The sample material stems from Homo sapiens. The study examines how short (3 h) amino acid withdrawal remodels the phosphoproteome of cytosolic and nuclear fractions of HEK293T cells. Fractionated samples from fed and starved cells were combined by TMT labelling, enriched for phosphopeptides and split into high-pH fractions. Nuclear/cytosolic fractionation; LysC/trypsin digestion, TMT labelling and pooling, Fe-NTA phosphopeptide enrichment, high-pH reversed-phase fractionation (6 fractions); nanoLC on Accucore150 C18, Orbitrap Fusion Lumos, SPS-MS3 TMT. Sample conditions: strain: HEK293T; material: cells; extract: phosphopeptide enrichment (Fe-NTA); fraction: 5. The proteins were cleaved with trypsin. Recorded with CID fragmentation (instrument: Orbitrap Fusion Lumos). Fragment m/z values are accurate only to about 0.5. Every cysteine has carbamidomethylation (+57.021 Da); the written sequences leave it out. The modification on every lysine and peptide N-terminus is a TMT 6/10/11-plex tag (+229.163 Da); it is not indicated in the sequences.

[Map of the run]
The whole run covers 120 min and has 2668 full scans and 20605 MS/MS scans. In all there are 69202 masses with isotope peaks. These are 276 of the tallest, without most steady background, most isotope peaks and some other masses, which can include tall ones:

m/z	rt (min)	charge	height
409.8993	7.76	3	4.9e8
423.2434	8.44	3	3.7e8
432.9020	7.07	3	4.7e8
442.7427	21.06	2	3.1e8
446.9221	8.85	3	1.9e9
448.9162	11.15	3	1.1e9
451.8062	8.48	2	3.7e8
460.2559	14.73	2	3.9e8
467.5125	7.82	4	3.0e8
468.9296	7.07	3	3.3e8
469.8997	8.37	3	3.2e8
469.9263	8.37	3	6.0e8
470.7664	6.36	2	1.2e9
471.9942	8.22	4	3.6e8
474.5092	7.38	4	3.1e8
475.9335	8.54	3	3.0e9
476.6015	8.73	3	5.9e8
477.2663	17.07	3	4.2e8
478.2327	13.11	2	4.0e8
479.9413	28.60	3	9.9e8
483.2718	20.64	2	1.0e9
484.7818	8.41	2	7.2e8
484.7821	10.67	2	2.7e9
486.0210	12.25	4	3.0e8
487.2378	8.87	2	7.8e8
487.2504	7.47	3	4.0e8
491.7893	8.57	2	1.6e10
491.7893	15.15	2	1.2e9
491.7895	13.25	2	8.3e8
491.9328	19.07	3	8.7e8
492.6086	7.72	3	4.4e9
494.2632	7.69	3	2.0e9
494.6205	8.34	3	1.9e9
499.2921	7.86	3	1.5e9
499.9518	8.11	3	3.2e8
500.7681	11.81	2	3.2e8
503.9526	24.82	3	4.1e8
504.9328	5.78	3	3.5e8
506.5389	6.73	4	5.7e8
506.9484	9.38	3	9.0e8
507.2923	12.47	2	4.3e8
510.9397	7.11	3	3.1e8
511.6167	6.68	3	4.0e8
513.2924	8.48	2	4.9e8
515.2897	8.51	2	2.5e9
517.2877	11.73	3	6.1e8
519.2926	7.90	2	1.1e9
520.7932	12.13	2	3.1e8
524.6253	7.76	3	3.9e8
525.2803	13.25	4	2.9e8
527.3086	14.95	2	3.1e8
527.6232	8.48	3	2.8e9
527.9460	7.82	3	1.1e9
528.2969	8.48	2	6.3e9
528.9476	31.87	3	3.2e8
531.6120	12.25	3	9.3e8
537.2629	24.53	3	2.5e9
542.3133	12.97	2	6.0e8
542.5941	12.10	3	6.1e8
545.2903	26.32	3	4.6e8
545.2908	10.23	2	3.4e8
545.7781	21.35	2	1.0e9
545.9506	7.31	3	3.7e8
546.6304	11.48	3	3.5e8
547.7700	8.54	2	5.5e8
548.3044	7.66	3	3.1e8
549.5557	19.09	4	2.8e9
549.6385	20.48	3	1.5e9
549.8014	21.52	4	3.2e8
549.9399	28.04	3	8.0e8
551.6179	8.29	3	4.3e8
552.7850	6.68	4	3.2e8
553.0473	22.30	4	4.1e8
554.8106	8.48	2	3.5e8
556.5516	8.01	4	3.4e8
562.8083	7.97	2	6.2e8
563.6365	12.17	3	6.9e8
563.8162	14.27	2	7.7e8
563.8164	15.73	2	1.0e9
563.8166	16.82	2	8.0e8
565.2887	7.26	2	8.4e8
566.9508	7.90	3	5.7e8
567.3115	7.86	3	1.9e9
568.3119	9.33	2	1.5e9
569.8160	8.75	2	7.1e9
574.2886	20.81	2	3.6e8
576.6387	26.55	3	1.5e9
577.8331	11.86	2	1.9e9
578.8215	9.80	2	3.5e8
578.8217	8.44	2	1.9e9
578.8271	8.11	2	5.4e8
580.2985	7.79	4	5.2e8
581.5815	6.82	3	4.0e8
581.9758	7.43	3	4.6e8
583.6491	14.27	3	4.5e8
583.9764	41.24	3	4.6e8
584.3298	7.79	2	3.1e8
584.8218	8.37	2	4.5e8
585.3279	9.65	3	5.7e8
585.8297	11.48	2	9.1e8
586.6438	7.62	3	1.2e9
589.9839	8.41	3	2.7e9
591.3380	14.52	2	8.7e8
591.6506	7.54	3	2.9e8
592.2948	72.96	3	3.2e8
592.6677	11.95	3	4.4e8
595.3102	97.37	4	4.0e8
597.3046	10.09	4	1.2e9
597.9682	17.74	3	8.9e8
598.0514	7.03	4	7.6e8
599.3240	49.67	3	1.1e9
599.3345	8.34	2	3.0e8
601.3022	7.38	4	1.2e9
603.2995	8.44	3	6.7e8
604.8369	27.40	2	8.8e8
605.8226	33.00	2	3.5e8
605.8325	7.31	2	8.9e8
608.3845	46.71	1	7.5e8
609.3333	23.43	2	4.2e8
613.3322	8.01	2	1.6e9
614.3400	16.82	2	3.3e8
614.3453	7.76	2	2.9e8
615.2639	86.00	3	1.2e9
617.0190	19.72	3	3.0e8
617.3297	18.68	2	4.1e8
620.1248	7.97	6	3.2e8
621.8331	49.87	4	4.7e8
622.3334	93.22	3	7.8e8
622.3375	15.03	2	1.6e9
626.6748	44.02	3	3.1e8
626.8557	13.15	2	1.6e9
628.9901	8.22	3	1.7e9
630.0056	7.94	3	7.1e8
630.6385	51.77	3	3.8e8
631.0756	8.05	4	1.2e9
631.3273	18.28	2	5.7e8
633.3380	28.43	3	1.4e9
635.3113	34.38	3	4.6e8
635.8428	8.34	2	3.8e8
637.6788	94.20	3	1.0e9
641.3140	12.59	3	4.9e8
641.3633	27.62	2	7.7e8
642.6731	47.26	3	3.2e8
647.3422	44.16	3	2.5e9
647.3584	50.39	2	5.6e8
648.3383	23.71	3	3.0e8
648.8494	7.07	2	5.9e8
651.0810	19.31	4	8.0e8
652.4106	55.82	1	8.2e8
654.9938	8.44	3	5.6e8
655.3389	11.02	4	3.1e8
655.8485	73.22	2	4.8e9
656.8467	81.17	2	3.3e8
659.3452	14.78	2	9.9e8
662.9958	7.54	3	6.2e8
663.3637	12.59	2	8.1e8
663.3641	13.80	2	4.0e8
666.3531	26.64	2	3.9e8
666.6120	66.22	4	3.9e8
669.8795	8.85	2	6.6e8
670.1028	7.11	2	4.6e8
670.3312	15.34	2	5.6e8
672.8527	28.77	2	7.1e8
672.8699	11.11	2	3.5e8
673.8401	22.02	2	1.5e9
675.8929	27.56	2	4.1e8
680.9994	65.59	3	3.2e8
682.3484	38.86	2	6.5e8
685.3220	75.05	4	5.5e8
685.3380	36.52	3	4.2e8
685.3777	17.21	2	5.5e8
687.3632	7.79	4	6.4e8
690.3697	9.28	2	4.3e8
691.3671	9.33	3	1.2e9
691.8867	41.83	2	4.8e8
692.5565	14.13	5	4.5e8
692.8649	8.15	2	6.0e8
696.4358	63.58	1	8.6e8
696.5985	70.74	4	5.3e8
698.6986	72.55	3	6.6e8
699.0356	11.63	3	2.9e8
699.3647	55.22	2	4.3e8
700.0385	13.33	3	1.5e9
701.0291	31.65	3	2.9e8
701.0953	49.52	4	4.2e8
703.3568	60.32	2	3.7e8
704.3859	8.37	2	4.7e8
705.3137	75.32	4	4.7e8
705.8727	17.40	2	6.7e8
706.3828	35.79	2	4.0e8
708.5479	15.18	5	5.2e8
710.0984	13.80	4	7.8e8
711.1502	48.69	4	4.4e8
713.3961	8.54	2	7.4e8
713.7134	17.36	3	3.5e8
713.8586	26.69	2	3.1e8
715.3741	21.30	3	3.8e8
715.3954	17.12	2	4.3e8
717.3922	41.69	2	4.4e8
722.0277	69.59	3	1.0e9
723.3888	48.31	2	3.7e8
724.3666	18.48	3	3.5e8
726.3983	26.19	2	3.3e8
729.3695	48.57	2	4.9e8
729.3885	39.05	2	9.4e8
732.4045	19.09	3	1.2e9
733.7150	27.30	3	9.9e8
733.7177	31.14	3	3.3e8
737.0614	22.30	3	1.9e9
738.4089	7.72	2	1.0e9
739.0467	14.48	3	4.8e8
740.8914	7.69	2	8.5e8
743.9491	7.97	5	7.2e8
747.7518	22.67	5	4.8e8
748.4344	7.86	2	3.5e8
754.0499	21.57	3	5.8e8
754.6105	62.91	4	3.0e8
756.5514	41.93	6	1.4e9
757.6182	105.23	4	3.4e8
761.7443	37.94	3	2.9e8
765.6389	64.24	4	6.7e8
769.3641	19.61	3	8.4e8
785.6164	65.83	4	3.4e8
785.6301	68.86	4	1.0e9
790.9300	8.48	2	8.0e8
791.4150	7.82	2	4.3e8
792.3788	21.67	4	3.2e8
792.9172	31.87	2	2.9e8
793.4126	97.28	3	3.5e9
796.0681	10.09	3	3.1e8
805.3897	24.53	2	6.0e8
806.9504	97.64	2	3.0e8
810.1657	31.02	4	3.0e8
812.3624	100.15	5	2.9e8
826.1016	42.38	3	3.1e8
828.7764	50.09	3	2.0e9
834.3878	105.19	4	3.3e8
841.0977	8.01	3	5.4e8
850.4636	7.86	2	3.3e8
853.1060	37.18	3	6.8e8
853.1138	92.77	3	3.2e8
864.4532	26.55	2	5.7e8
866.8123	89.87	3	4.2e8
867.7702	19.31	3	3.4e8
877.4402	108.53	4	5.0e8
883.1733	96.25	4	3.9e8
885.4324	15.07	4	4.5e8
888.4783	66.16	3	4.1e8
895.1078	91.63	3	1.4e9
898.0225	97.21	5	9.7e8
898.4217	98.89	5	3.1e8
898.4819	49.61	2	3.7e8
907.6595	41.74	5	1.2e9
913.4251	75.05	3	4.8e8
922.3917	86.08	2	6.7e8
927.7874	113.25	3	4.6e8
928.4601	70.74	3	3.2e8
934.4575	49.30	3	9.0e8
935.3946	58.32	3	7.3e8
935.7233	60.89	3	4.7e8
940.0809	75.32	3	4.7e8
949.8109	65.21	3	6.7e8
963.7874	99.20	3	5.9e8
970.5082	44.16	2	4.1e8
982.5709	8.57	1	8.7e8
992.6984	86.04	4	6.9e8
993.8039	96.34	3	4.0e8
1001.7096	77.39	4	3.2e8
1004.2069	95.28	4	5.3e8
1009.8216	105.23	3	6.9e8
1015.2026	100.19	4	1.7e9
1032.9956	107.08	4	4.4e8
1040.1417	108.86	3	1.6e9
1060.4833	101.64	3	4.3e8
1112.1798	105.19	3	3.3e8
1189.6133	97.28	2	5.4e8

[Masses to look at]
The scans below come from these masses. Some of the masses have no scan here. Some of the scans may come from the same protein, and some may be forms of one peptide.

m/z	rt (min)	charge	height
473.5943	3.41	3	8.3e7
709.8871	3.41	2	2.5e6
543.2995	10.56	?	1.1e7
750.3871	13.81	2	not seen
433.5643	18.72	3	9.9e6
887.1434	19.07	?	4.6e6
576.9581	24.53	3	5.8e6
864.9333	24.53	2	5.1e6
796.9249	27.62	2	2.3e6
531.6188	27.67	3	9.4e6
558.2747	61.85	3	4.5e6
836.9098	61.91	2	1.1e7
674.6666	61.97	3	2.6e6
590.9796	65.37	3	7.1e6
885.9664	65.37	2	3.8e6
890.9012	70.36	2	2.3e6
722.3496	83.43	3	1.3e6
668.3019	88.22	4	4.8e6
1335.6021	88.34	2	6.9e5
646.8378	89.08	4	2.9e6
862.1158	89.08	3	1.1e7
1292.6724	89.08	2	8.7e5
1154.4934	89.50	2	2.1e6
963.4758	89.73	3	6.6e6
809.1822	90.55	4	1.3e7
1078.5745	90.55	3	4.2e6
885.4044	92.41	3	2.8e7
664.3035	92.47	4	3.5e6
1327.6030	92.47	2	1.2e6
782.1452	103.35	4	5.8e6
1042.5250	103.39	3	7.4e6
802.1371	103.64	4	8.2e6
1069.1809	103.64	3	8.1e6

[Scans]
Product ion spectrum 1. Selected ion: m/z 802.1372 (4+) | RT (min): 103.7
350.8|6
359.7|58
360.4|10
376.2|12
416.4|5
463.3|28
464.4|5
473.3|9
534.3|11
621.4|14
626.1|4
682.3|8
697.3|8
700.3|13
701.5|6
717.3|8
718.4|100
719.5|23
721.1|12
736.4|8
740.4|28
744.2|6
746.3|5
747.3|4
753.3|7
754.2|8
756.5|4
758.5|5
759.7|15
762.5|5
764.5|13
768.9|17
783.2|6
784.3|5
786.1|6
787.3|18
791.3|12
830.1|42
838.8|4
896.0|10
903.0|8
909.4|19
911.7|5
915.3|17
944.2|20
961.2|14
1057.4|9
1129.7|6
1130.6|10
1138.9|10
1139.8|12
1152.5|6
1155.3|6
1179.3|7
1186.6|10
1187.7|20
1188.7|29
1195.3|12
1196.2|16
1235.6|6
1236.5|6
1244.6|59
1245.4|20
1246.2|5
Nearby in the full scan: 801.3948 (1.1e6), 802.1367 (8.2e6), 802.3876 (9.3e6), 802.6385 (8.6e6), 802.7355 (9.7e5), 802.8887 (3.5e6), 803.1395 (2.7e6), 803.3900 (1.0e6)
Possible sequences: {"LEDAESS[Phospho]NPNLQS[Phospho]LLSTDALPSASK": "30%", "LEDAES[Phospho]SNPNLQS[Phospho]LLSTDALPSASK": "30%", "LEDAESSNPNLQSLLS[Phospho]T[Phospho]DALPSASK": "5%", "LEDAESS[Phospho]NPNLQSLLS[Phospho]TDALPSASK": "5%", "something unlisted": "30%"}
Same sequence; the site is what is uncertain.
From: Histone chaperone ASF1A (ASF1A, Q9Y294), if the peptide is right
Explained peaks (best match): 376.2: y1 +K | 463.3: y2 +S | 534.3: y3 +A | 621.4: y4 +S | 718.4: y5 +P | 359.7: y5 2+ | 416.4: y6 2+ +L | 787.3: b5 | 1155.3: b8 +SS[Phospho]N | 740.4: b11 2+ +PNL | 1152.5: b18 2+ | 1244.6: b20 2+ +AL | 700.3: y5-H2O | 1057.4: b8-H3PO4 | 838.8: b13-H3PO4 2+ | 1138.9: b19-H3PO4 2+ | 464.4: y2 iso1 | 719.5: y5 iso1

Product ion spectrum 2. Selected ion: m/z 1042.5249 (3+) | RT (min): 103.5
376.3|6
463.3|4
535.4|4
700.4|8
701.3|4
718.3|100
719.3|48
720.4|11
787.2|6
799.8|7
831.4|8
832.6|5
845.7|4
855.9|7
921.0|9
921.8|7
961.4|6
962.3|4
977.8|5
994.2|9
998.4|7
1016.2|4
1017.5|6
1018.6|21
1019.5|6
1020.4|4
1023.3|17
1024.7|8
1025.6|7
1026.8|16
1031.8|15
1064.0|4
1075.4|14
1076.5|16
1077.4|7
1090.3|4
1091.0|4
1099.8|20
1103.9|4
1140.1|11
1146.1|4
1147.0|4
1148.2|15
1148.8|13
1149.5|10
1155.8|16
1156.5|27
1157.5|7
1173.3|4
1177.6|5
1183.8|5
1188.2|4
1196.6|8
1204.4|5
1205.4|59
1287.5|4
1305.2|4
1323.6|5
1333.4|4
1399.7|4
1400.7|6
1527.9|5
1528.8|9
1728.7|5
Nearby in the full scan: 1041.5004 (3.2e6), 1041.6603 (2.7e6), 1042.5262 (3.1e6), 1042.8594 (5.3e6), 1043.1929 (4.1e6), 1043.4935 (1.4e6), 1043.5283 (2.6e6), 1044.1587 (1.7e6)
Possible sequences: {"LEDAESSNPNLQSLLS[Phospho]TDALPSASK": "35%", "LEDAESSNPNLQS[Phospho]LLSTDALPSASK": "35%", "LEDAESSNPNLQSLLST[Phospho]DALPSASK": "25%"}
Same sequence; the site is what is uncertain.
From: Histone chaperone ASF1A (ASF1A, Q9Y294)
Explained peaks (best match): 376.3: y1 +K | 463.3: y2 +S | 718.3: y5 +PSA | 831.4: y6 +L | 1017.5: y8 +DA | 799.8: y13 2+ | 787.2: b5 | 961.4: b7 +SS | 1075.4: b8 +N | 1399.7: b11 +PNL | 1148.2: b19 2+ | 1155.8: b20-H3PO4 2+ | 700.4: y5-H2O or b11 2+ | 719.3: y5 iso1 | 832.6: y6 iso1 | 962.3: b7 iso1

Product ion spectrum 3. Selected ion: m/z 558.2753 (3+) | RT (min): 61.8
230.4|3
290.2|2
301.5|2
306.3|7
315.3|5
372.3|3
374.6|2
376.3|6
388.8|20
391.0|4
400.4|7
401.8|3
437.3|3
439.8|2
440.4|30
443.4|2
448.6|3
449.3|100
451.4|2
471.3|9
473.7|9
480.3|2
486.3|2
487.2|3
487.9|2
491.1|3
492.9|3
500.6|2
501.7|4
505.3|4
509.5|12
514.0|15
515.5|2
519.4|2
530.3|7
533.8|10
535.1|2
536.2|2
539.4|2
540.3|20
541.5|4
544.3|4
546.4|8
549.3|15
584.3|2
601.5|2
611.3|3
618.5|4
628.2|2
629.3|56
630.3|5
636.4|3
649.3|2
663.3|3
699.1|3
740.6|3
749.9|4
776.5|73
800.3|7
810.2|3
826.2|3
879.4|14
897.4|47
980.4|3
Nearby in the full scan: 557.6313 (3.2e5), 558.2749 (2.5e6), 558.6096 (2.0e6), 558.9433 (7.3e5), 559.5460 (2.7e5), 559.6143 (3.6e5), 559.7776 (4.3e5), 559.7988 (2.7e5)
Possible sequences: {"AAVSAFPTDS[Phospho]LER": "95%"}
From: Insulin receptor substrate 4 (IRS4, O14654)
Explained peaks: 584.3: y4 | 800.3: y6 +TD | 897.4: y7 +P | 449.3: y7 2+ | 372.3: b2 +AA | 471.3: b3 +V | 776.5: b6 +SAF | 388.8: b6 2+ | 749.9: b12 2+ | 486.3: y4-H3PO4 | 879.4: y7-H2O | 440.4: y7-H2O 2+ | 473.7: y8-H3PO4 2+ | 514.0: y8-H2O 2+ | 509.5: y9-H3PO4 2+ | 549.3: y9-H2O 2+ | 540.3: b4-H2O | 636.4: b11-H3PO4 2+ | 443.4: a3 | 629.3: b5 or b10 2+ | 541.5: b4-H2O iso1

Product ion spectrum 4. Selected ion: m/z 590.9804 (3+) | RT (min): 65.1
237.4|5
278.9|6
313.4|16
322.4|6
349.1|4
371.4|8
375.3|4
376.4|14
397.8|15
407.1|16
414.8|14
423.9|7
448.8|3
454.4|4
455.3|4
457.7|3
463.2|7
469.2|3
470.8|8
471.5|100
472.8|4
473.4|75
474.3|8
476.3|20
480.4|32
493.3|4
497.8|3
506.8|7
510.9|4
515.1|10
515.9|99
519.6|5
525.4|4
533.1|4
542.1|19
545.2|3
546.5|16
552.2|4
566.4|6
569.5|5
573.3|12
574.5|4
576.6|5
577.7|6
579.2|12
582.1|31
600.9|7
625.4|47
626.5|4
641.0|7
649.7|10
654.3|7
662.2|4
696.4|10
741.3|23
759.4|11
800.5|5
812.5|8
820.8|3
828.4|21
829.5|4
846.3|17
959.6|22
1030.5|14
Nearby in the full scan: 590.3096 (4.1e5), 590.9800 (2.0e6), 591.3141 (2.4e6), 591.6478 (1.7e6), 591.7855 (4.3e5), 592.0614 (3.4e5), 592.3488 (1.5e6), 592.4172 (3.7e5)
Possible sequences: {"SLDDVSLAST[Phospho]PK": "95%", "SLDDVSLAS[Phospho]TPK": "5%"}
Same sequence; the site is what is uncertain.
From: Nucleoprotein TPR (TPR, P12270)
Explained peaks (best match): 376.4: y1 +K | 473.4: y2 +P | 654.3: y3 +T[Phospho] | 741.3: y4 +S | 371.4: y4 2+ | 812.5: y5 +A | 463.2: y6 2+ +L | 545.2: b3 +SLD | 759.4: b5 +DV | 846.3: b6 +S | 423.9: b6 2+ | 959.6: b7 +L | 480.4: b7 2+ | 1030.5: b8 +A | 515.9: b8 2+ | 278.9: y3-H3PO4 2+ | 322.4: y4-H3PO4 2+ | 457.7: y7-H3PO4 2+ | 828.4: b6-H2O | 471.5: b7-H2O 2+ | 600.9: b10-H3PO4 2+ | 649.7: b10 2+ or b11-H3PO4 2+ | 474.3: y2 iso1 | 829.5: b6-H2O iso1

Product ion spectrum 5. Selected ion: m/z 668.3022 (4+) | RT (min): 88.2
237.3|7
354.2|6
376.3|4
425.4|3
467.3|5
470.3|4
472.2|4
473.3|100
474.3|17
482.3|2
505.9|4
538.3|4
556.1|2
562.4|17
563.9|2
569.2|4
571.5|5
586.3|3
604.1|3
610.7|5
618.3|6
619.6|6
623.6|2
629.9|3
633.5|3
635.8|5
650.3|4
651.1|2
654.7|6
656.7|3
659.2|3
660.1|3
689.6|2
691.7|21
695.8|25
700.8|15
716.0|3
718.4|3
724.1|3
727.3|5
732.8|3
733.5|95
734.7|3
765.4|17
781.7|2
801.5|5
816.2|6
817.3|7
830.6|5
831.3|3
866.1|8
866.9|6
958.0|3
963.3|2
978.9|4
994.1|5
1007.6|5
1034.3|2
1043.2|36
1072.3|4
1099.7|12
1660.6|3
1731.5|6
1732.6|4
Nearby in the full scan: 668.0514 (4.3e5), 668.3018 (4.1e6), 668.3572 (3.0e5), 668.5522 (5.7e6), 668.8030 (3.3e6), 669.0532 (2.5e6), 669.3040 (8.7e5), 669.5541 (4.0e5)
Possible sequences: {"DNDS[Phospho]ESDYM[Oxidation]FMAPGAGAIPK": "50%", "DNDSES[Phospho]DYM[Oxidation]FMAPGAGAIPK": "40%"}
Same sequence; the site is what is uncertain.
From: Insulin receptor substrate 4 (IRS4, O14654)
Explained peaks (best match): 376.3: y1 +K | 473.3: y2 +P | 237.3: y2 2+ | 586.3: y3 +I | 505.9: y9 2+ | 571.5: y10 2+ +M | 718.4: y12 2+ +M[Oxidation]F | 1072.3: b7 | 691.7: b9 2+ +YM[Oxidation] | 765.4: b10 2+ +F | 1660.6: b11 +M | 1731.5: b12 +A | 978.9: b15 2+ +PGA | 1007.6: b16 2+ +G | 1043.2: b17 2+ +A | 1099.7: b18 2+ +I | 562.4: y10-H2O 2+ | 781.7: b11-H3PO4 2+ | 817.3: b12-H3PO4 2+ | 994.1: b17-H3PO4 2+ | 700.8: b18-H3PO4 3+ | 474.3: y2 iso1 | 1732.6: b12 iso1

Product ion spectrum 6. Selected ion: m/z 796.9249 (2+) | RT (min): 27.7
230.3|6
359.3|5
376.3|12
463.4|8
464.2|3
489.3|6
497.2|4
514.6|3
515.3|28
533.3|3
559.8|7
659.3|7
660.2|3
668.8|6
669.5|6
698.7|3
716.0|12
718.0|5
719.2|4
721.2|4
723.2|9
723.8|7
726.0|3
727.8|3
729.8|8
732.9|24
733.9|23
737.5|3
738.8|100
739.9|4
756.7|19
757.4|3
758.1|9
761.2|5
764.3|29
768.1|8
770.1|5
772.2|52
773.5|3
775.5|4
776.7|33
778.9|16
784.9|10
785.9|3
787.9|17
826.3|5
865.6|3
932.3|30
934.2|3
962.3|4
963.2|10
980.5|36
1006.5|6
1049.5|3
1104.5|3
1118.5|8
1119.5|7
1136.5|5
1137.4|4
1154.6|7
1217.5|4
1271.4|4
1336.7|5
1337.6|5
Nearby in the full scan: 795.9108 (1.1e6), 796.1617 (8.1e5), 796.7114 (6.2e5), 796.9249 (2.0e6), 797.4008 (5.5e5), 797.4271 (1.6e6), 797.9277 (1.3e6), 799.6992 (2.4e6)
Possible sequences: {"ESS[Phospho]PSHGLLK": "70%", "ESSPS[Phospho]HGLLK": "25%"}
Same sequence; the site is what is uncertain.
From: Deubiquitinating protein VCPIP1 (VCPIP1, Q96JH7)
Explained peaks (best match): 376.3: y1 +K | 489.3: y2 +L | 659.3: y4 +GL | 980.5: y7 +PSH | 934.2: b6 | 1104.5: b8 +GL | 865.6: y6-H2O | 1049.5: y8-H3PO4 | 1136.5: y9-H3PO4 | 515.3: b3-H3PO4 | 1006.5: b8-H3PO4 | 787.9: parent-H2O 2+ | 660.2: y4 iso1 | 1137.4: y9-H3PO4 iso1

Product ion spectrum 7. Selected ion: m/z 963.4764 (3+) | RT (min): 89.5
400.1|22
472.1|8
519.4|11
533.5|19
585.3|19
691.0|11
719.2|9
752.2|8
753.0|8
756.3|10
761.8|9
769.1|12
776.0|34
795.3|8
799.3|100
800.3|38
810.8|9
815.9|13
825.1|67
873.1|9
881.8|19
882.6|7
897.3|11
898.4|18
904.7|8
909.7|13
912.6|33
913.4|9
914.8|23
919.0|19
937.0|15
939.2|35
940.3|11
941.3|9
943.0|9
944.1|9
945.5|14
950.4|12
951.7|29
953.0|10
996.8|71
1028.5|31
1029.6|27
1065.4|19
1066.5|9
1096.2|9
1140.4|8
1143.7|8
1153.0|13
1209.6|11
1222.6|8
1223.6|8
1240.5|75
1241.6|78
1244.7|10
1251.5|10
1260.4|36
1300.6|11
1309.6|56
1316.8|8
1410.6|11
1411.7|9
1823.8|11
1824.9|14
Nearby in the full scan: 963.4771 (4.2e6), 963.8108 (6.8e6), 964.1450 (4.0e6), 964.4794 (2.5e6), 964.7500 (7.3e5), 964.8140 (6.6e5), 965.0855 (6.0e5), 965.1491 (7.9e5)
Possible sequences: {"RESNT[Phospho]PAPSTQGLPDSWGIIAEPR": "55%", "RES[Phospho]NTPAPSTQGLPDSWGIIAEPR": "45%"}
Same sequence; the site is what is uncertain.
From: Insulin receptor substrate 4 (IRS4, O14654)
Explained peaks (best match): 472.1: y4 | 585.3: y5 +I | 1028.5: y9 | 1240.5: y11 +PD | 1410.6: y13 +GL | 1823.8: y17 | 912.6: y17 2+ | 996.8: y19 2+ +PA | 897.3: b5 | 1065.4: b7 +PA | 825.1: b13 2+ | 1096.2: b18 2+ | 1153.0: b19 2+ +I | 1209.6: b20 2+ +I | 1244.7: b21 2+ +A | 1309.6: b22 2+ +E | 1222.6: y11-H2O | 1223.6: y11-NH3 | 799.3: b5-H3PO4 | 400.1: b5-H3PO4 2+ | 691.0: b11-H3PO4 2+ | 719.2: b12-H3PO4 2+ | 776.0: b13-H3PO4 2+ | 815.9: b13-H2O 2+ | 881.8: b15-H3PO4 2+ | 1260.4: b22-H3PO4 2+ | 1300.6: b22-NH3 2+ or b22-H2O 2+ | 800.3: b5-H3PO4 iso1 | 1066.5: b7 iso1 | 1411.7: y13 iso1 | 1824.9: y17 iso1

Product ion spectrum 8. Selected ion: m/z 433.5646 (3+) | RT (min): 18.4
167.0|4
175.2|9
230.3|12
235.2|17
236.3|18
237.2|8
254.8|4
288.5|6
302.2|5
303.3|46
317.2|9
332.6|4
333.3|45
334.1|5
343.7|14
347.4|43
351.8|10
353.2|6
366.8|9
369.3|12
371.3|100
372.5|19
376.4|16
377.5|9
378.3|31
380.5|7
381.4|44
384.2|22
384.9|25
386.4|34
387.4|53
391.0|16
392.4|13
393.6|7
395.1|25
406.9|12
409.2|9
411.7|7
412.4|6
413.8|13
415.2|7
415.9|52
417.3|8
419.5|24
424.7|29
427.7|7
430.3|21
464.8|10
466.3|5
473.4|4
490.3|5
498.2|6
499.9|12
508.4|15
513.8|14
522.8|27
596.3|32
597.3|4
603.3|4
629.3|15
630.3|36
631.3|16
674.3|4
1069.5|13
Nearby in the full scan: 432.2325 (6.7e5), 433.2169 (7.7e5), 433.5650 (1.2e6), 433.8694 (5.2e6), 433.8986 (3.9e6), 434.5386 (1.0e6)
Possible sequences: {"SLPS[Phospho]PHPVR": "95%"}
From: Centromere-associated protein E (CENPE, Q02224)
Explained peaks: 175.2: y1 +R | 371.3: y3 +PV | 508.4: y4 +H | 254.8: y4 2+ | 303.3: y5 2+ +P | 317.2: b1 +S | 430.3: b2 +L | 353.2: y3-H2O | 674.3: y6-H3PO4 | 412.4: b2-H2O | 596.3: b4-H3PO4 | 347.4: b5-H3PO4 2+ | 415.9: b6-H3PO4 2+ | 386.4: y7-H3PO4 2+ or y6 2+ | 464.8: b6 2+ or b7-H3PO4 2+ | 427.7: parent-H2O 3+ | 597.3: b4-H3PO4 iso1

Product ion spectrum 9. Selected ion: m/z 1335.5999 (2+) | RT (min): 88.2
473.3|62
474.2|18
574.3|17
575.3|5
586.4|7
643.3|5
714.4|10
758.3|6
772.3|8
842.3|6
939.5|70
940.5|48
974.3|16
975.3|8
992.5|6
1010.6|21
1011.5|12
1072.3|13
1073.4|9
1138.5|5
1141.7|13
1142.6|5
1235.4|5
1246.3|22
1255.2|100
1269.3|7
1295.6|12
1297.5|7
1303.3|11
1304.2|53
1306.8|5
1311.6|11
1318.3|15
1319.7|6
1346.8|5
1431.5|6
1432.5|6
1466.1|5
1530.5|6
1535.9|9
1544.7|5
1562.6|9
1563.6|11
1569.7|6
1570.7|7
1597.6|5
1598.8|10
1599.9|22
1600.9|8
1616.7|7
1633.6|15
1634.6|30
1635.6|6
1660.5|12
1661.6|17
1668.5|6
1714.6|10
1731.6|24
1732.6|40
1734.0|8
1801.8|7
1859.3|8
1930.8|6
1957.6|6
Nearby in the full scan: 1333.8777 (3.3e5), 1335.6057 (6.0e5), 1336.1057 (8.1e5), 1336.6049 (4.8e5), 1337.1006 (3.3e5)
Possible sequences: {"DNDS[Phospho]ESDYM[Oxidation]FMAPGAGAIPK": "60%", "DNDSES[Phospho]DYM[Oxidation]FMAPGAGAIPK": "40%"}
Same sequence; the site is what is uncertain.
From: Insulin receptor substrate 4 (IRS4, O14654)
Explained peaks (best match): 473.3: y2 +PK | 586.4: y3 +I | 714.4: y5 +GA | 939.5: y8 +PGA | 1010.6: y9 +A | 1141.7: y10 +M | 1598.8: y13 +YM[Oxidation]F | 574.3: b3 +DND | 1072.3: b7 | 1235.4: b8 +Y | 1660.5: b11 +M[Oxidation]FM | 1731.6: b12 +A | 643.3: b4-H3PO4 | 772.3: b5-H3PO4 | 974.3: b7-H3PO4 | 1431.5: b10-H3PO4 | 1562.6: b11-H3PO4 | 1633.6: b12-H3PO4 | 1714.6: b12-NH3 | 842.3: a5 | 474.2: y2 iso1 | 575.3: b3 iso1 | 940.5: y8 iso1 | 975.3: b7-H3PO4 iso1 | 1011.5: y9 iso1 | 1073.4: b7 iso1 | 1142.6: y10 iso1 | 1432.5: b10-H3PO4 iso1

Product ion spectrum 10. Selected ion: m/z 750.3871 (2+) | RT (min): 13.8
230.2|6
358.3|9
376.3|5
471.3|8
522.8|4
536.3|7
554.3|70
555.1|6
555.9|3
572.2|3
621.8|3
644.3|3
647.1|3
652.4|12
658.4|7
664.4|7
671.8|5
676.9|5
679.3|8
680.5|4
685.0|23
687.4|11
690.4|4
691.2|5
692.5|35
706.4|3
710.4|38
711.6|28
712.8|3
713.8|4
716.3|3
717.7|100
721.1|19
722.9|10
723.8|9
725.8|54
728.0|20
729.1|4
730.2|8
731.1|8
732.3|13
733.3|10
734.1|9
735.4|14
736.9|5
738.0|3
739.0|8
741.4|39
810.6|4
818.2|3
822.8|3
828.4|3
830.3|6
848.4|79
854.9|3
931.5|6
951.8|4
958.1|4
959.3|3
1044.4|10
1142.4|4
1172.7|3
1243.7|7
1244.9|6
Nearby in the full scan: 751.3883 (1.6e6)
Possible sequences: {"QIT[Phospho]PSQCK": "85%", "something unlisted": "15%"}
From: Centromere-associated protein E (CENPE, Q02224)
Explained peaks: 376.3: y1 +K | 536.3: y2 +C | 664.4: y3 +Q | 848.4: y5 +PS | 358.3: b1 +Q | 471.3: b2 +I | 652.4: b3 +T[Phospho] | 931.5: y6-H3PO4 | 1044.4: y7-H3PO4 | 522.8: y7-H3PO4 2+ | 554.3: b3-H3PO4 | 732.3: b4-NH3 | 741.4: parent-H2O 2+

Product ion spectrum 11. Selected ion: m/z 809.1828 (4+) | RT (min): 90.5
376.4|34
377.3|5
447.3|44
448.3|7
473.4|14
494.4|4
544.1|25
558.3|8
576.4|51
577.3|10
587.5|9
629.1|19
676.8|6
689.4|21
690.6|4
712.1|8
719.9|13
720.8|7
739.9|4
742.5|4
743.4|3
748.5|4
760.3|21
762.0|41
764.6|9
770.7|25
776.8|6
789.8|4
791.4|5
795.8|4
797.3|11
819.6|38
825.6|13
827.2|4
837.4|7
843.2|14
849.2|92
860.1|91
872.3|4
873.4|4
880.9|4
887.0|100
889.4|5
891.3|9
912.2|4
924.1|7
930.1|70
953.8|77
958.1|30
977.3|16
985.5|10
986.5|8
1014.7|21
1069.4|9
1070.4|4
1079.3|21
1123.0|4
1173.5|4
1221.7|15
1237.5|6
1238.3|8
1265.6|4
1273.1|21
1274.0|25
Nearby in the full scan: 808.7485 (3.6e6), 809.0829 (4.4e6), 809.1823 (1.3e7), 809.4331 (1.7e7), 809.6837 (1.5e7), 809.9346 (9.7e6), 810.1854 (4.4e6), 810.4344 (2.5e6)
Possible sequences: {"RPSTSQTVST[Phospho]PAPVPVIESTEAIEAK": "90%"}
From: Nucleoprotein TPR (TPR, P12270)
Explained peaks: 376.4: y1 +K | 447.3: y2 +A | 576.4: y3 +E | 689.4: y4 +I | 760.3: y5 +A | 889.4: y6 +E | 494.4: b7 2+ | 544.1: b8 2+ +V | 1173.5: b9 +S | 587.5: b9 2+ | 762.0: b12 2+ +T[Phospho]PA | 860.1: b14 2+ +PV | 958.1: b16 2+ +PV | 1014.7: b17 2+ +I | 1079.3: b18 2+ +E | 558.3: y3-H2O | 742.5: y5-H2O | 629.1: b10-H3PO4 2+ | 1273.1: b22 2+ or y22-H2O 2+ | 377.3: y1 iso1 | 448.3: y2 iso1 | 577.3: y3 iso1 | 690.6: y4 iso1

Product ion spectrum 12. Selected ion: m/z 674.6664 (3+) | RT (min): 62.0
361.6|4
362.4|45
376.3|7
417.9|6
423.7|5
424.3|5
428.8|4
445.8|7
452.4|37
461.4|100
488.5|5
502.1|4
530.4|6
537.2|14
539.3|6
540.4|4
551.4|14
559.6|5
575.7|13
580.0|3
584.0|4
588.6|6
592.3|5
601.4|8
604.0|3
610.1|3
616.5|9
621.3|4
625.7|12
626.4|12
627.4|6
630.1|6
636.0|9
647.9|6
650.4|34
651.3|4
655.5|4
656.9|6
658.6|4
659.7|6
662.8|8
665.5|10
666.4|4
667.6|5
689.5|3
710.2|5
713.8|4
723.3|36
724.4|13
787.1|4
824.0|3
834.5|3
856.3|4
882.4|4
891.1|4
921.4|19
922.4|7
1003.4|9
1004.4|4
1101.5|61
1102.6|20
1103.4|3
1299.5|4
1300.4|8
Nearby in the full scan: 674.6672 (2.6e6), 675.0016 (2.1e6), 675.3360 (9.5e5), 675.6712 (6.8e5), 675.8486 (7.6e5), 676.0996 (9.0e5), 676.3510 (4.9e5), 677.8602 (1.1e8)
Possible sequences: {"YSDDT[Phospho]PLPTPSYK": "98%"}
From: Pre-mRNA-splicing factor ATP-dependent RNA helicase PRP16 (DHX38, Q92620)
Explained peaks: 376.3: y1 +K | 539.3: y2 +Y | 626.4: y3 +S | 723.3: y4 +P | 362.4: y4 2+ | 921.4: y6 +PT | 461.4: y6 2+ | 656.9: y9 2+ +T[Phospho]PL | 710.2: b4 | 1101.5: b7 +T[Phospho]PL | 551.4: b7 2+ | 1299.5: b9 +PT | 650.4: b9 2+ | 665.5: y10-H3PO4 2+ | 445.8: b6-H3PO4 2+ | 1003.4: b7-H3PO4 | 601.4: b9-H3PO4 2+ | 452.4: a2 or y6-H2O 2+ | 627.4: y3 iso1 | 724.4: y4 iso1 | 922.4: y6 iso1 | 1004.4: b7-H3PO4 iso1 | 1102.6: b7 iso1

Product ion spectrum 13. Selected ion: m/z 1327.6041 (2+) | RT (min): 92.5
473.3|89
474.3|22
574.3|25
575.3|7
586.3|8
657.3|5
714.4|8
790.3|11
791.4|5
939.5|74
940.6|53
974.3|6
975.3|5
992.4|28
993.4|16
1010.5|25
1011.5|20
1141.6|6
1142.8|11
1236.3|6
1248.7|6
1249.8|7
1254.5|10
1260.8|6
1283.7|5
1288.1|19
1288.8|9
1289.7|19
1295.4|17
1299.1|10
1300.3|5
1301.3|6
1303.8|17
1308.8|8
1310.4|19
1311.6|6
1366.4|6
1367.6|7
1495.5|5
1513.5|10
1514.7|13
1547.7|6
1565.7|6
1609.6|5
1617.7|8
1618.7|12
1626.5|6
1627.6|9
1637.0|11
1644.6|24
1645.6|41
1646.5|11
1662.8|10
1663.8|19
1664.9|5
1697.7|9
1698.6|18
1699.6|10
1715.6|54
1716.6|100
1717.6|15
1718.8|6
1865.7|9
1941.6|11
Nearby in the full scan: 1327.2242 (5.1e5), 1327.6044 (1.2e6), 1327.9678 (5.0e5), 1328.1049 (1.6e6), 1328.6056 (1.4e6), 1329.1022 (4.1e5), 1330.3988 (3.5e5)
Possible sequences: {"DNDSESDY[Phospho]MFMAPGAGAIPK": "95%"}
From: Insulin receptor substrate 4 (IRS4, O14654)
Explained peaks: 473.3: y2 +PK | 586.3: y3 +I | 657.3: y4 +A | 714.4: y5 +G | 939.5: y8 +PGA | 1010.5: y9 +A | 1141.6: y10 +M | 1288.8: y11 +F | 1662.8: y13 +Y[Phospho]M | 574.3: b3 +DND | 790.3: b5 +SE | 992.4: b7 +SD | 1366.4: b9 +Y[Phospho]M | 1513.5: b10 +F | 1644.6: b11 +M | 1715.6: b12 +A | 974.3: b7-H2O | 1495.5: b10-H2O | 1626.5: b11-H2O | 1627.6: b11-NH3 | 1697.7: b12-H2O | 1698.6: b12-NH3 | 474.3: y2 iso1 | 575.3: b3 iso1 | 791.4: b5 iso1 | 940.6: y8 iso1 | 993.4: b7 iso1 | 1011.5: y9 iso1 | 1699.6: b12-NH3 iso1

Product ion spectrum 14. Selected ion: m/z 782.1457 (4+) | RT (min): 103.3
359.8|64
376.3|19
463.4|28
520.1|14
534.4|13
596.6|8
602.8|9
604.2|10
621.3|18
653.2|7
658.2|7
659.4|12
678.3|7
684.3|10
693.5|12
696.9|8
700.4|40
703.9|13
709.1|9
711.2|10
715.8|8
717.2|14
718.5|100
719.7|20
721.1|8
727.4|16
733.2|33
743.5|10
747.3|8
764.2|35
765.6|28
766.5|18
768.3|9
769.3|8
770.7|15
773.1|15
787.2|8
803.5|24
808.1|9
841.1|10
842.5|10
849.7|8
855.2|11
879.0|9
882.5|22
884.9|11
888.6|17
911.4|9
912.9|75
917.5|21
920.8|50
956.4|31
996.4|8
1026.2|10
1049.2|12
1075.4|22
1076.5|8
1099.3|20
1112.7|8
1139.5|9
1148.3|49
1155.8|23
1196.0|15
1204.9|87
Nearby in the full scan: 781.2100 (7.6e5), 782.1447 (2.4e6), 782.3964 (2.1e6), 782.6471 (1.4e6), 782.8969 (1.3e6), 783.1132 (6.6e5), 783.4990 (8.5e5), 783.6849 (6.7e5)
Possible sequences: {"LEDAESSNPNLQSLLS[Phospho]TDALPSASK": "45%", "LEDAESSNPNLQS[Phospho]LLSTDALPSASK": "30%", "LEDAESSNPNLQSLLST[Phospho]DALPSASK": "15%"}
Same sequence; the site is what is uncertain.
From: Histone chaperone ASF1A (ASF1A, Q9Y294)
Explained peaks (best match): 376.3: y1 +K | 463.4: y2 +S | 534.4: y3 +A | 621.3: y4 +S | 718.5: y5 +P | 359.8: y5 2+ | 920.8: y15 2+ | 1026.2: y17 2+ +PN | 764.2: b12 2+ | 808.1: b13 2+ +S | 1112.7: b18 2+ | 1148.3: b19 2+ +A | 1204.9: b20 2+ +L | 1099.3: b19-H3PO4 2+ | 1155.8: b20-H3PO4 2+ | 719.7: y5 iso1

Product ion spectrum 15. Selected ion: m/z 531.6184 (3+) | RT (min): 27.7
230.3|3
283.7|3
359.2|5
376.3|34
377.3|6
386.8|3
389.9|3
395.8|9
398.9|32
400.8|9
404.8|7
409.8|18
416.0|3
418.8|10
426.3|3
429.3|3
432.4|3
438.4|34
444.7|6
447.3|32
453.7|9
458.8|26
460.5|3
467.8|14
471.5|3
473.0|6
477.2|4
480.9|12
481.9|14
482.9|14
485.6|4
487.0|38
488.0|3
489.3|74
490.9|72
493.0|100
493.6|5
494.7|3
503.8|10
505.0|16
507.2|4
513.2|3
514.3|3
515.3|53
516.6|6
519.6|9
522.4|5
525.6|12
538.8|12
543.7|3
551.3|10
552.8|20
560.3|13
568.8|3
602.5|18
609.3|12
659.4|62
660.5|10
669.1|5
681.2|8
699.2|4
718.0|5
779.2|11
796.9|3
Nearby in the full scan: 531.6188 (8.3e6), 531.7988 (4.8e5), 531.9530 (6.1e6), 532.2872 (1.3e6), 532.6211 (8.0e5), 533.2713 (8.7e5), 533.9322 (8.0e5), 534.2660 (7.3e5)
Possible sequences: {"ESS[Phospho]PSHGLLK": "85%", "ES[Phospho]SPSHGLLK": "10%"}
Same sequence; the site is what is uncertain.
From: Deubiquitinating protein VCPIP1 (VCPIP1, Q96JH7)
Explained peaks (best match): 376.3: y1 +K | 489.3: y2 +L | 602.5: y3 +L | 659.4: y4 +G | 398.9: y5 2+ +H | 490.9: y7 2+ +PS | 467.8: b6 2+ | 552.8: b8 2+ +GL | 481.9: y7-H2O 2+ | 568.8: y9-H3PO4 2+ | 515.3: b3-H3PO4 | 418.8: b6-H3PO4 2+ | 458.8: b6-H2O 2+ | 447.3: b7-H3PO4 2+ | 503.8: b8-H3PO4 2+ | 560.3: b9-H3PO4 2+ | 377.3: y1 iso1 | 660.5: y4 iso1

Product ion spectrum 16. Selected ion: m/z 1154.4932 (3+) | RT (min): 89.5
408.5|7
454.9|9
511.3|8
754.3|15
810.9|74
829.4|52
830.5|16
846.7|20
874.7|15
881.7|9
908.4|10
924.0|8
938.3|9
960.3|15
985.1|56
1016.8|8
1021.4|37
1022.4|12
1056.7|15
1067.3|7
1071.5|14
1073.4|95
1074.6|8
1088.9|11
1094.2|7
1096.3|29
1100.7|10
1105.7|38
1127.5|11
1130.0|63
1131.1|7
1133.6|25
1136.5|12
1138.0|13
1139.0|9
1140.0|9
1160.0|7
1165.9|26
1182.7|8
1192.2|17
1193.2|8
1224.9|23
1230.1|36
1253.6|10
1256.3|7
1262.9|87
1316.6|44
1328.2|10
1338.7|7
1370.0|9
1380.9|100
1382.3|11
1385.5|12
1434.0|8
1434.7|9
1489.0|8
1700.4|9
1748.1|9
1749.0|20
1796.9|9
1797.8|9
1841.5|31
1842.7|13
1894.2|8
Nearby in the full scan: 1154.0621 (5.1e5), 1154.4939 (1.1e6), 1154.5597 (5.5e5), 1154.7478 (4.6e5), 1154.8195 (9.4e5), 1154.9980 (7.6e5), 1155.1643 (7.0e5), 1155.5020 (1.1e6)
Possible sequences: unidentified

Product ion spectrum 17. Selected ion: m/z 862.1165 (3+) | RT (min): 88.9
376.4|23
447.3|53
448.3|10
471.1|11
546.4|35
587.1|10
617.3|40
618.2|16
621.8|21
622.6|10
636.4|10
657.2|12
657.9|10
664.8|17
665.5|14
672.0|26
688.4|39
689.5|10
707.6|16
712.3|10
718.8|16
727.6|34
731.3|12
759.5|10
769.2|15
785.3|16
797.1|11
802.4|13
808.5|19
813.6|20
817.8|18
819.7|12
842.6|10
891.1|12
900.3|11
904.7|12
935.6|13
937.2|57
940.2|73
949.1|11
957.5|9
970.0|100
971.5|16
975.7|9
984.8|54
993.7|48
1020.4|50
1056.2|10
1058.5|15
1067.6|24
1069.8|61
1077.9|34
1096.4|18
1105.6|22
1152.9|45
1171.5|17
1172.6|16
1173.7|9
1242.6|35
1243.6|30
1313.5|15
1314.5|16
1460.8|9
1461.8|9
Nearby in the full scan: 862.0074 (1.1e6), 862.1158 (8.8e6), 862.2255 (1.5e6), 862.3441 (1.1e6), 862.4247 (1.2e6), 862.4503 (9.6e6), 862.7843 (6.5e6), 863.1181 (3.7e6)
Possible sequences: {"GAILSEEELAAM[Oxidation]S[Phospho]PTAAAVAK": "95%"}
From: Nucleoprotein TPR (TPR, P12270)
Explained peaks: 376.4: y1 +K | 447.3: y2 +A | 546.4: y3 +V | 617.3: y4 +A | 688.4: y5 +A | 759.5: y6 +A | 636.4: y10 2+ | 672.0: y11 2+ +A | 707.6: y12 2+ +A | 471.1: b3 +GAI | 1058.5: b8 | 1171.5: b9 +L | 1242.6: b10 +A | 621.8: b10 2+ | 1313.5: b11 +A | 657.2: b11 2+ | 1460.8: b12 +M[Oxidation] | 731.3: b12 2+ | 984.8: b17 2+ | 1069.8: b19 2+ +AV | 940.2: b16-H2O 2+ | 935.6: b17-H3PO4 2+ | 975.7: b17-H2O 2+ | 1056.2: b20-H3PO4 2+ | 957.5: y8 or y16 2+ | 1020.4: b18 2+ or b19-H3PO4 2+ | 448.3: y2 iso1 | 618.2: y4 iso1 | 689.5: y5 iso1 | 1172.6: b9 iso1 | 1243.6: b10 iso1 | 1314.5: b11 iso1 | 1461.8: b12 iso1

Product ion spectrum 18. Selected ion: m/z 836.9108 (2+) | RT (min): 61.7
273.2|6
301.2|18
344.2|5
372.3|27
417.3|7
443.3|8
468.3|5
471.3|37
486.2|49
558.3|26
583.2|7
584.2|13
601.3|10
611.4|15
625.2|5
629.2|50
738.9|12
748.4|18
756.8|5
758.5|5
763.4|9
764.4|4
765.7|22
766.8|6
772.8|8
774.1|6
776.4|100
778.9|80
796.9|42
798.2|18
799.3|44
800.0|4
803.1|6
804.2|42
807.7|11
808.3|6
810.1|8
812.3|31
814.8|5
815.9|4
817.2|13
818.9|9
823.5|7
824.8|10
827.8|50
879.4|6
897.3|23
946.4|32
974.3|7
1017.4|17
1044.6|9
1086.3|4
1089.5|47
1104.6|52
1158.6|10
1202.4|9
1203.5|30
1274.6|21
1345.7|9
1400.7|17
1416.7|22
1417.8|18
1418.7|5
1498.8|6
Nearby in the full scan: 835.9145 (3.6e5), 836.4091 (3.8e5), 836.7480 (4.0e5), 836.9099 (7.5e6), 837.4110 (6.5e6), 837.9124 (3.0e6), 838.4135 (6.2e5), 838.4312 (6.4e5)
Same neutral mass as scan 3, in a different charge state and at about the same time. Recurring here: scan 3's b2, b3, b6, y4 and y7.
Possible sequences: {"AAVSAFPTDS[Phospho]LER": "99%"}
From: Insulin receptor substrate 4 (IRS4, O14654)
Explained peaks: 417.3: y3 +LER | 584.2: y4 +S[Phospho] | 897.3: y7 +PTD | 1044.6: y8 +F | 1202.4: y10 +SA | 301.2: b1 +A | 372.3: b2 +A | 471.3: b3 +V | 558.3: b4 +S | 629.2: b5 +A | 776.4: b6 +F | 1089.5: b9 +PTD | 1498.8: b12 +S[Phospho]LE | 486.2: y4-H3PO4 | 601.3: y5-H3PO4 | 799.3: y7-H3PO4 | 879.4: y7-H2O | 946.4: y8-H3PO4 | 1017.4: y9-H3PO4 | 1104.6: y10-H3PO4 | 1203.5: y11-H3PO4 | 1274.6: y12-H3PO4 | 611.4: b5-H2O | 758.5: b6-H2O | 1158.6: b10-H3PO4 | 1400.7: b12-H3PO4 | 273.2: a1 | 344.2: a2 | 443.3: a3 | 748.4: a6 | 827.8: parent-H2O 2+

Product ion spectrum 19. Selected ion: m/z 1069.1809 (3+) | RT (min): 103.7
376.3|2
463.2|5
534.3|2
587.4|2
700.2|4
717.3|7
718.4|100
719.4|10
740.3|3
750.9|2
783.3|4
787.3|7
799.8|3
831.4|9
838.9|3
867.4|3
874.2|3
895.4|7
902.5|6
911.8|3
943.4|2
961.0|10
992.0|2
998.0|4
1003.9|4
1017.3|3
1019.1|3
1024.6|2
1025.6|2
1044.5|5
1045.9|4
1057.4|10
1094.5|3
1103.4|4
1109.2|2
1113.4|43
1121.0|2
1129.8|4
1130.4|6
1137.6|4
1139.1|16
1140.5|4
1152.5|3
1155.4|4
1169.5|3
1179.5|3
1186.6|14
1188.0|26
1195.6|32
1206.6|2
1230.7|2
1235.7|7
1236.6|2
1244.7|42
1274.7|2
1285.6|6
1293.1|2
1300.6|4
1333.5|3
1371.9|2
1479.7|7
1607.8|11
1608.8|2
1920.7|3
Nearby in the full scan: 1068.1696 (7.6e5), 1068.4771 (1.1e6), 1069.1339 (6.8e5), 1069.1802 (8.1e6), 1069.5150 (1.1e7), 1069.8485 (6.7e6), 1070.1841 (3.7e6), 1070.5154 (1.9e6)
Possible sequences: {"LEDAESS[Phospho]NPNLQSLLS[Phospho]TDALPSASK": "35%", "LEDAESS[Phospho]NPNLQS[Phospho]LLSTDALPSASK": "20%", "LEDAES[Phospho]SNPNLQSLLS[Phospho]TDALPSASK": "20%", "LEDAES[Phospho]SNPNLQS[Phospho]LLSTDALPSASK": "15%"}
Same sequence; the site is what is uncertain.
From: Histone chaperone ASF1A (ASF1A, Q9Y294)
Explained peaks (best match): 376.3: y1 +K | 463.2: y2 +S | 534.3: y3 +A | 718.4: y5 +PS | 831.4: y6 +L | 902.5: y7 +A | 1285.6: y10 +S[Phospho]TD | 799.8: y13 2+ +SLL | 1274.7: y21 2+ | 587.4: b3 +LED | 787.3: b5 +AE | 874.2: b6 +S | 1155.4: b8 +S[Phospho]N | 1479.7: b11 +PNL | 1607.8: b12 +Q | 961.0: b15 2+ +SLL | 1044.5: b16 2+ +S[Phospho] | 1152.5: b18 2+ +TD | 1188.0: b19 2+ +A | 1244.7: b20 2+ +L | 1293.1: b21 2+ +P | 1300.6: y11-H3PO4 | 750.9: y13-H3PO4 2+ | 943.4: b7-H3PO4 | 1057.4: b8-H3PO4 | 838.9: b13-H2O 2+ | 895.4: b14-H2O 2+ | 1045.9: b17-H3PO4 2+ | 1103.4: b18-H3PO4 2+ | 1139.1: b19-H3PO4 2+ | 1195.6: b20-H3PO4 2+ | 719.4: y5 iso1 | 1608.8: b12 iso1

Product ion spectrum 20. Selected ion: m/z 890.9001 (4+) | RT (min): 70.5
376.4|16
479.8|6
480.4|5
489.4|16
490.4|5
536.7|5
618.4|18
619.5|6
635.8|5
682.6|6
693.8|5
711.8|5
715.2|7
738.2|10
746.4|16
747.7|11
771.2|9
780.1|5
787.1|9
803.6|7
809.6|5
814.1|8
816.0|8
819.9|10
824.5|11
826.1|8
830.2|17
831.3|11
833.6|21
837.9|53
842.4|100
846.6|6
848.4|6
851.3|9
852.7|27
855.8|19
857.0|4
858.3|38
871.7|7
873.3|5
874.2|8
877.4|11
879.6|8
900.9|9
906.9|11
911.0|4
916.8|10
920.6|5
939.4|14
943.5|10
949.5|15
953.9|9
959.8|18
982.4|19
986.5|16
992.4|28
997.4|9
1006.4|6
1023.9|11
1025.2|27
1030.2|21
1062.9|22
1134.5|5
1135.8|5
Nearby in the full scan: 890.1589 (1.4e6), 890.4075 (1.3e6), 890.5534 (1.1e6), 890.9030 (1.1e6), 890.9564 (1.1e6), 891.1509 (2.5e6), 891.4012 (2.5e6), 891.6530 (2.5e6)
Possible sequences: {"VMETSAQS[Phospho]S[Phospho]GDHQEQHVSVQEMQELK": "30%", "VMETSAQS[Phospho]SGDHQEQHVS[Phospho]VQEMQELK": "15%", "VMETS[Phospho]AQS[Phospho]SGDHQEQHVSVQEMQELK": "10%", "VMETS[Phospho]AQSS[Phospho]GDHQEQHVSVQEMQELK": "10%", "something unlisted": "35%"}
Same sequence; the site is what is uncertain.
From: Nucleoprotein TPR (TPR, P12270), if the peptide is right
Explained peaks (best match): 376.4: y1 +K | 489.4: y2 +L | 618.4: y3 +E | 746.4: y4 +Q | 877.4: y5 +M | 1006.4: y6 +E | 1134.5: y7 +Q | 848.4: b6 | 874.2: b13 2+ | 953.9: b15-H3PO4 2+ | 939.4: b14 2+ or b22 3+ | 490.4: y2 iso1 | 619.5: y3 iso1

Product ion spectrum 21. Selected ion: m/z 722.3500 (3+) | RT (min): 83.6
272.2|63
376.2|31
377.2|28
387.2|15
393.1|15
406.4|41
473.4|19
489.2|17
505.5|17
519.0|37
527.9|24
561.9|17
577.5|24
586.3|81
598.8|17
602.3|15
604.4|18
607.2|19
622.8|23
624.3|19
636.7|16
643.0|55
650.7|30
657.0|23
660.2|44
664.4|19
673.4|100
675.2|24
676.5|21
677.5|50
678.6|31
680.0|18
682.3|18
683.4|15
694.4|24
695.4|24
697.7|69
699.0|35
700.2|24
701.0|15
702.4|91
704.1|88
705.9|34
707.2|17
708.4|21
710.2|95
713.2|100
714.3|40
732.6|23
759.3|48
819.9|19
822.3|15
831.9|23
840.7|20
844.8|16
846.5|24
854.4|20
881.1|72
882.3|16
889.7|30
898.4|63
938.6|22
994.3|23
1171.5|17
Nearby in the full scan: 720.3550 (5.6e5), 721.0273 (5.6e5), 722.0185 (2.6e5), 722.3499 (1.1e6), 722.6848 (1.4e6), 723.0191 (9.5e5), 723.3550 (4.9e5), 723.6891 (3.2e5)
Possible sequences: {"FPPSTPSEVLS[Phospho]PTEDPR": "99%"}
From: ETS domain-containing transcription factor ERF (ERF, P50548)
Explained peaks: 272.2: y2 +PR | 387.2: y3 +D | 881.1: y7 | 994.3: y8 +L | 704.1: y12 2+ | 846.5: y15 2+ +PST | 759.3: b5 | 1171.5: b9 | 586.3: b9 2+ | 643.0: b10 2+ +L | 889.7: b14 2+ | 527.9: b8-H2O 2+ | 677.5: b11-H3PO4 2+ | 898.4: b15-H3PO4 2+ | 938.6: b15-H2O 2+ | 882.3: y7 iso1

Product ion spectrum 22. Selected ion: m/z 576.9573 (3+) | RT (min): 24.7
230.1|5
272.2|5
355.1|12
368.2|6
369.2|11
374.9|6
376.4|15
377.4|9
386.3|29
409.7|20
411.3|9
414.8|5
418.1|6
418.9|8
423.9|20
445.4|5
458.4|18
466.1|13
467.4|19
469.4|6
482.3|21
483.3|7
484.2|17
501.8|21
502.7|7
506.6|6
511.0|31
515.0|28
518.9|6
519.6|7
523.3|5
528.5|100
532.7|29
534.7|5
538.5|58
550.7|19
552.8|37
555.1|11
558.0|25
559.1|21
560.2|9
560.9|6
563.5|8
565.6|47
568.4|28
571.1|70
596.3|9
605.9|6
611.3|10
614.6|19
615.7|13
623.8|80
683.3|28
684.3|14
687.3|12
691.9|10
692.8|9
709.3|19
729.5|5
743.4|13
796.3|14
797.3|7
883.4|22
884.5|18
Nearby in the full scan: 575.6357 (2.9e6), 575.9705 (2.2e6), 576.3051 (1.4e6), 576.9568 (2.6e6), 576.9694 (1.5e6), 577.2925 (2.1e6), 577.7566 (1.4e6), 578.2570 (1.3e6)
Possible sequences: {"SS[Phospho]PQHSLSNPLPR": "85%", "S[Phospho]SPQHSLSNPLPR": "15%"}
Same sequence; the site is what is uncertain.
From: Serine/threonine-protein kinase tousled-like 2 (TLK2, Q86UE8)
Explained peaks (best match): 272.2: y2 +PR | 482.3: y4 +PL | 596.3: y5 +N | 683.3: y6 +S | 796.3: y7 +L | 883.4: y8 +S | 511.0: y9 2+ +H | 484.2: b2 +SS[Phospho] | 709.3: b4 +PQ | 423.9: b5 2+ +H | 467.4: b6 2+ +S | 368.2: y3-NH3 | 386.3: b2-H3PO4 | 611.3: b4-H3PO4 | 374.9: b5-H3PO4 2+ | 418.1: b6-H3PO4 2+ | 458.4: b6-H2O 2+ | 623.8: y11 2+ or b10-H3PO4 2+ | 571.1: parent-H2O 3+ | 684.3: y6 iso1 | 797.3: y7 iso1

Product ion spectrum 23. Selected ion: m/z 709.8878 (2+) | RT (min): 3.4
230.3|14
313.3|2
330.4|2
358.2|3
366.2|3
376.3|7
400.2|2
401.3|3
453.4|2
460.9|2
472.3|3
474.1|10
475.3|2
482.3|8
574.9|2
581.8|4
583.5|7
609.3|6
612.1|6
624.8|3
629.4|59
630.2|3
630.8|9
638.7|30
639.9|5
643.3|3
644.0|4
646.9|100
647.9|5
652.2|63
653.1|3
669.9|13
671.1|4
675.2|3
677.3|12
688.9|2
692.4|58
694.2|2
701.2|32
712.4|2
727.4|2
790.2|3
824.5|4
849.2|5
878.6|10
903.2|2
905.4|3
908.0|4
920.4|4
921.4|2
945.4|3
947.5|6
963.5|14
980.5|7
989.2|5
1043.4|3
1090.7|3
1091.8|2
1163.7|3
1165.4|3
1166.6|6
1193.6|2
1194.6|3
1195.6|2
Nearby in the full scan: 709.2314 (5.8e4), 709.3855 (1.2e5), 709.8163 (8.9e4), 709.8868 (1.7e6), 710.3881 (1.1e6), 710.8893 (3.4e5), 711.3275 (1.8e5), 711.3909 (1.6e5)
Possible sequences: {"QNHT[Phospho]PRK": "95%"}
From: Non-POU domain-containing octamer-binding protein (NONO, Q15233)
Explained peaks: 376.3: y1 +K | 629.4: y3 +PR | 947.5: y5 +HT[Phospho] | 474.1: y5 2+ | 472.3: b2 +QN | 609.3: b3 +H | 790.2: b4 +T[Phospho] | 712.4: y4-H3PO4 | 963.5: y6-H3PO4 | 482.3: y6-H3PO4 2+ | 692.4: b4-H3PO4 | 945.4: b6-H3PO4 | 701.2: parent-H2O 2+ | 630.2: y3 iso1

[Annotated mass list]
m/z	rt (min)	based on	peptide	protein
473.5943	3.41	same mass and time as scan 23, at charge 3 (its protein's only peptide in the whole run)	QNHT[Phospho]PRK	NONO (rests on one peptide)
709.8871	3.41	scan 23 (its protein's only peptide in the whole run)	QNHT[Phospho]PRK	NONO (rests on one peptide)
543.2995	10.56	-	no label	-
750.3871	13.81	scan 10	QIT[Phospho]PSQCK	CENPE
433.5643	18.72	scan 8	SLPS[Phospho]PHPVR	CENPE
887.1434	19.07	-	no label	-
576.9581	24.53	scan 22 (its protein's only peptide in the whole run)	SS[Phospho]PQHSLSNPLPR (site uncertain)	TLK2 (rests on one peptide)
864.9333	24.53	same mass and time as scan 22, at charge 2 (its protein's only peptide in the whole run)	SS[Phospho]PQHSLSNPLPR (site uncertain)	TLK2 (rests on one peptide)
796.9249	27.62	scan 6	ESS[Phospho]PSHGLLK (site uncertain)	VCPIP1
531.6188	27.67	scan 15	ESS[Phospho]PSHGLLK (site uncertain)	VCPIP1
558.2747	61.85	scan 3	AAVSAFPTDS[Phospho]LER	IRS4
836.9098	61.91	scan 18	AAVSAFPTDS[Phospho]LER	IRS4
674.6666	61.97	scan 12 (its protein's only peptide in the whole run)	YSDDT[Phospho]PLPTPSYK	DHX38 (rests on one peptide)
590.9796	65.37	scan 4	SLDDVSLAST[Phospho]PK (site uncertain)	TPR
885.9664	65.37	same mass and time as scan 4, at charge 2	SLDDVSLAST[Phospho]PK (site uncertain)	TPR
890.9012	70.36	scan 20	VMETSAQS[Phospho]S[Phospho]GDHQEQHVSVQEMQELK (only a guess)	TPR, if the peptide is right
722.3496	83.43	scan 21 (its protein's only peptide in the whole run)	FPPSTPSEVLS[Phospho]PTEDPR	ERF (rests on one peptide)
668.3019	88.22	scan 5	DNDS[Phospho]ESDYM[Oxidation]FMAPGAGAIPK (site uncertain)	IRS4
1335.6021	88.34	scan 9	DNDS[Phospho]ESDYM[Oxidation]FMAPGAGAIPK (site uncertain)	IRS4
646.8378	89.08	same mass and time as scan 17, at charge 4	GAILSEEELAAM[Oxidation]S[Phospho]PTAAAVAK	TPR
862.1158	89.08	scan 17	GAILSEEELAAM[Oxidation]S[Phospho]PTAAAVAK	TPR
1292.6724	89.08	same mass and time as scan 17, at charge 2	GAILSEEELAAM[Oxidation]S[Phospho]PTAAAVAK	TPR
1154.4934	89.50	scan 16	no label	-
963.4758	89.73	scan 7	RESNT[Phospho]PAPSTQGLPDSWGIIAEPR (site uncertain)	IRS4
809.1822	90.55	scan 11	RPSTSQTVST[Phospho]PAPVPVIESTEAIEAK	TPR
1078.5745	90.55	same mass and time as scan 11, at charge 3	RPSTSQTVST[Phospho]PAPVPVIESTEAIEAK	TPR
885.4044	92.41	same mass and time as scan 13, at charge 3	DNDSESDY[Phospho]MFMAPGAGAIPK	IRS4
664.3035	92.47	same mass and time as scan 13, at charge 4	DNDSESDY[Phospho]MFMAPGAGAIPK	IRS4
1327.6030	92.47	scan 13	DNDSESDY[Phospho]MFMAPGAGAIPK	IRS4
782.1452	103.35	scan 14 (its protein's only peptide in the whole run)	LEDAESSNPNLQSLLS[Phospho]TDALPSASK (site uncertain)	ASF1A (rests on one peptide)
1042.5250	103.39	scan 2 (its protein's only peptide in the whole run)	LEDAESSNPNLQSLLS[Phospho]TDALPSASK (site uncertain)	ASF1A (rests on one peptide)
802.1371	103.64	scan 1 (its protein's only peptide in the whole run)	LEDAESS[Phospho]NPNLQS[Phospho]LLSTDALPSASK (only a guess)	ASF1A, if the peptide is right (rests on one peptide)
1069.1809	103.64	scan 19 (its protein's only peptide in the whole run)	LEDAESS[Phospho]NPNLQSLLS[Phospho]TDALPSASK (site uncertain)	ASF1A (rests on one peptide)

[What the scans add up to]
- Scans 3, 5, 7, 9, 13 and 18: 3 peptides of Insulin receptor substrate 4 (IRS4, O14654). These scans cover residues 772-791, 929-952 and 1098-1110 of its 1257 residues.
- Scans 4, 11 and 17: 3 peptides of Nucleoprotein TPR (TPR, P12270). These scans cover residues 367-387 and 632-669 of its 2363 residues. Scan 20 may belong here too.
- Scans 8 and 10: 2 peptides of Centromere-associated protein E (CENPE, Q02224). These scans cover residues 2620-2627 and 2651-2659 of its 2701 residues.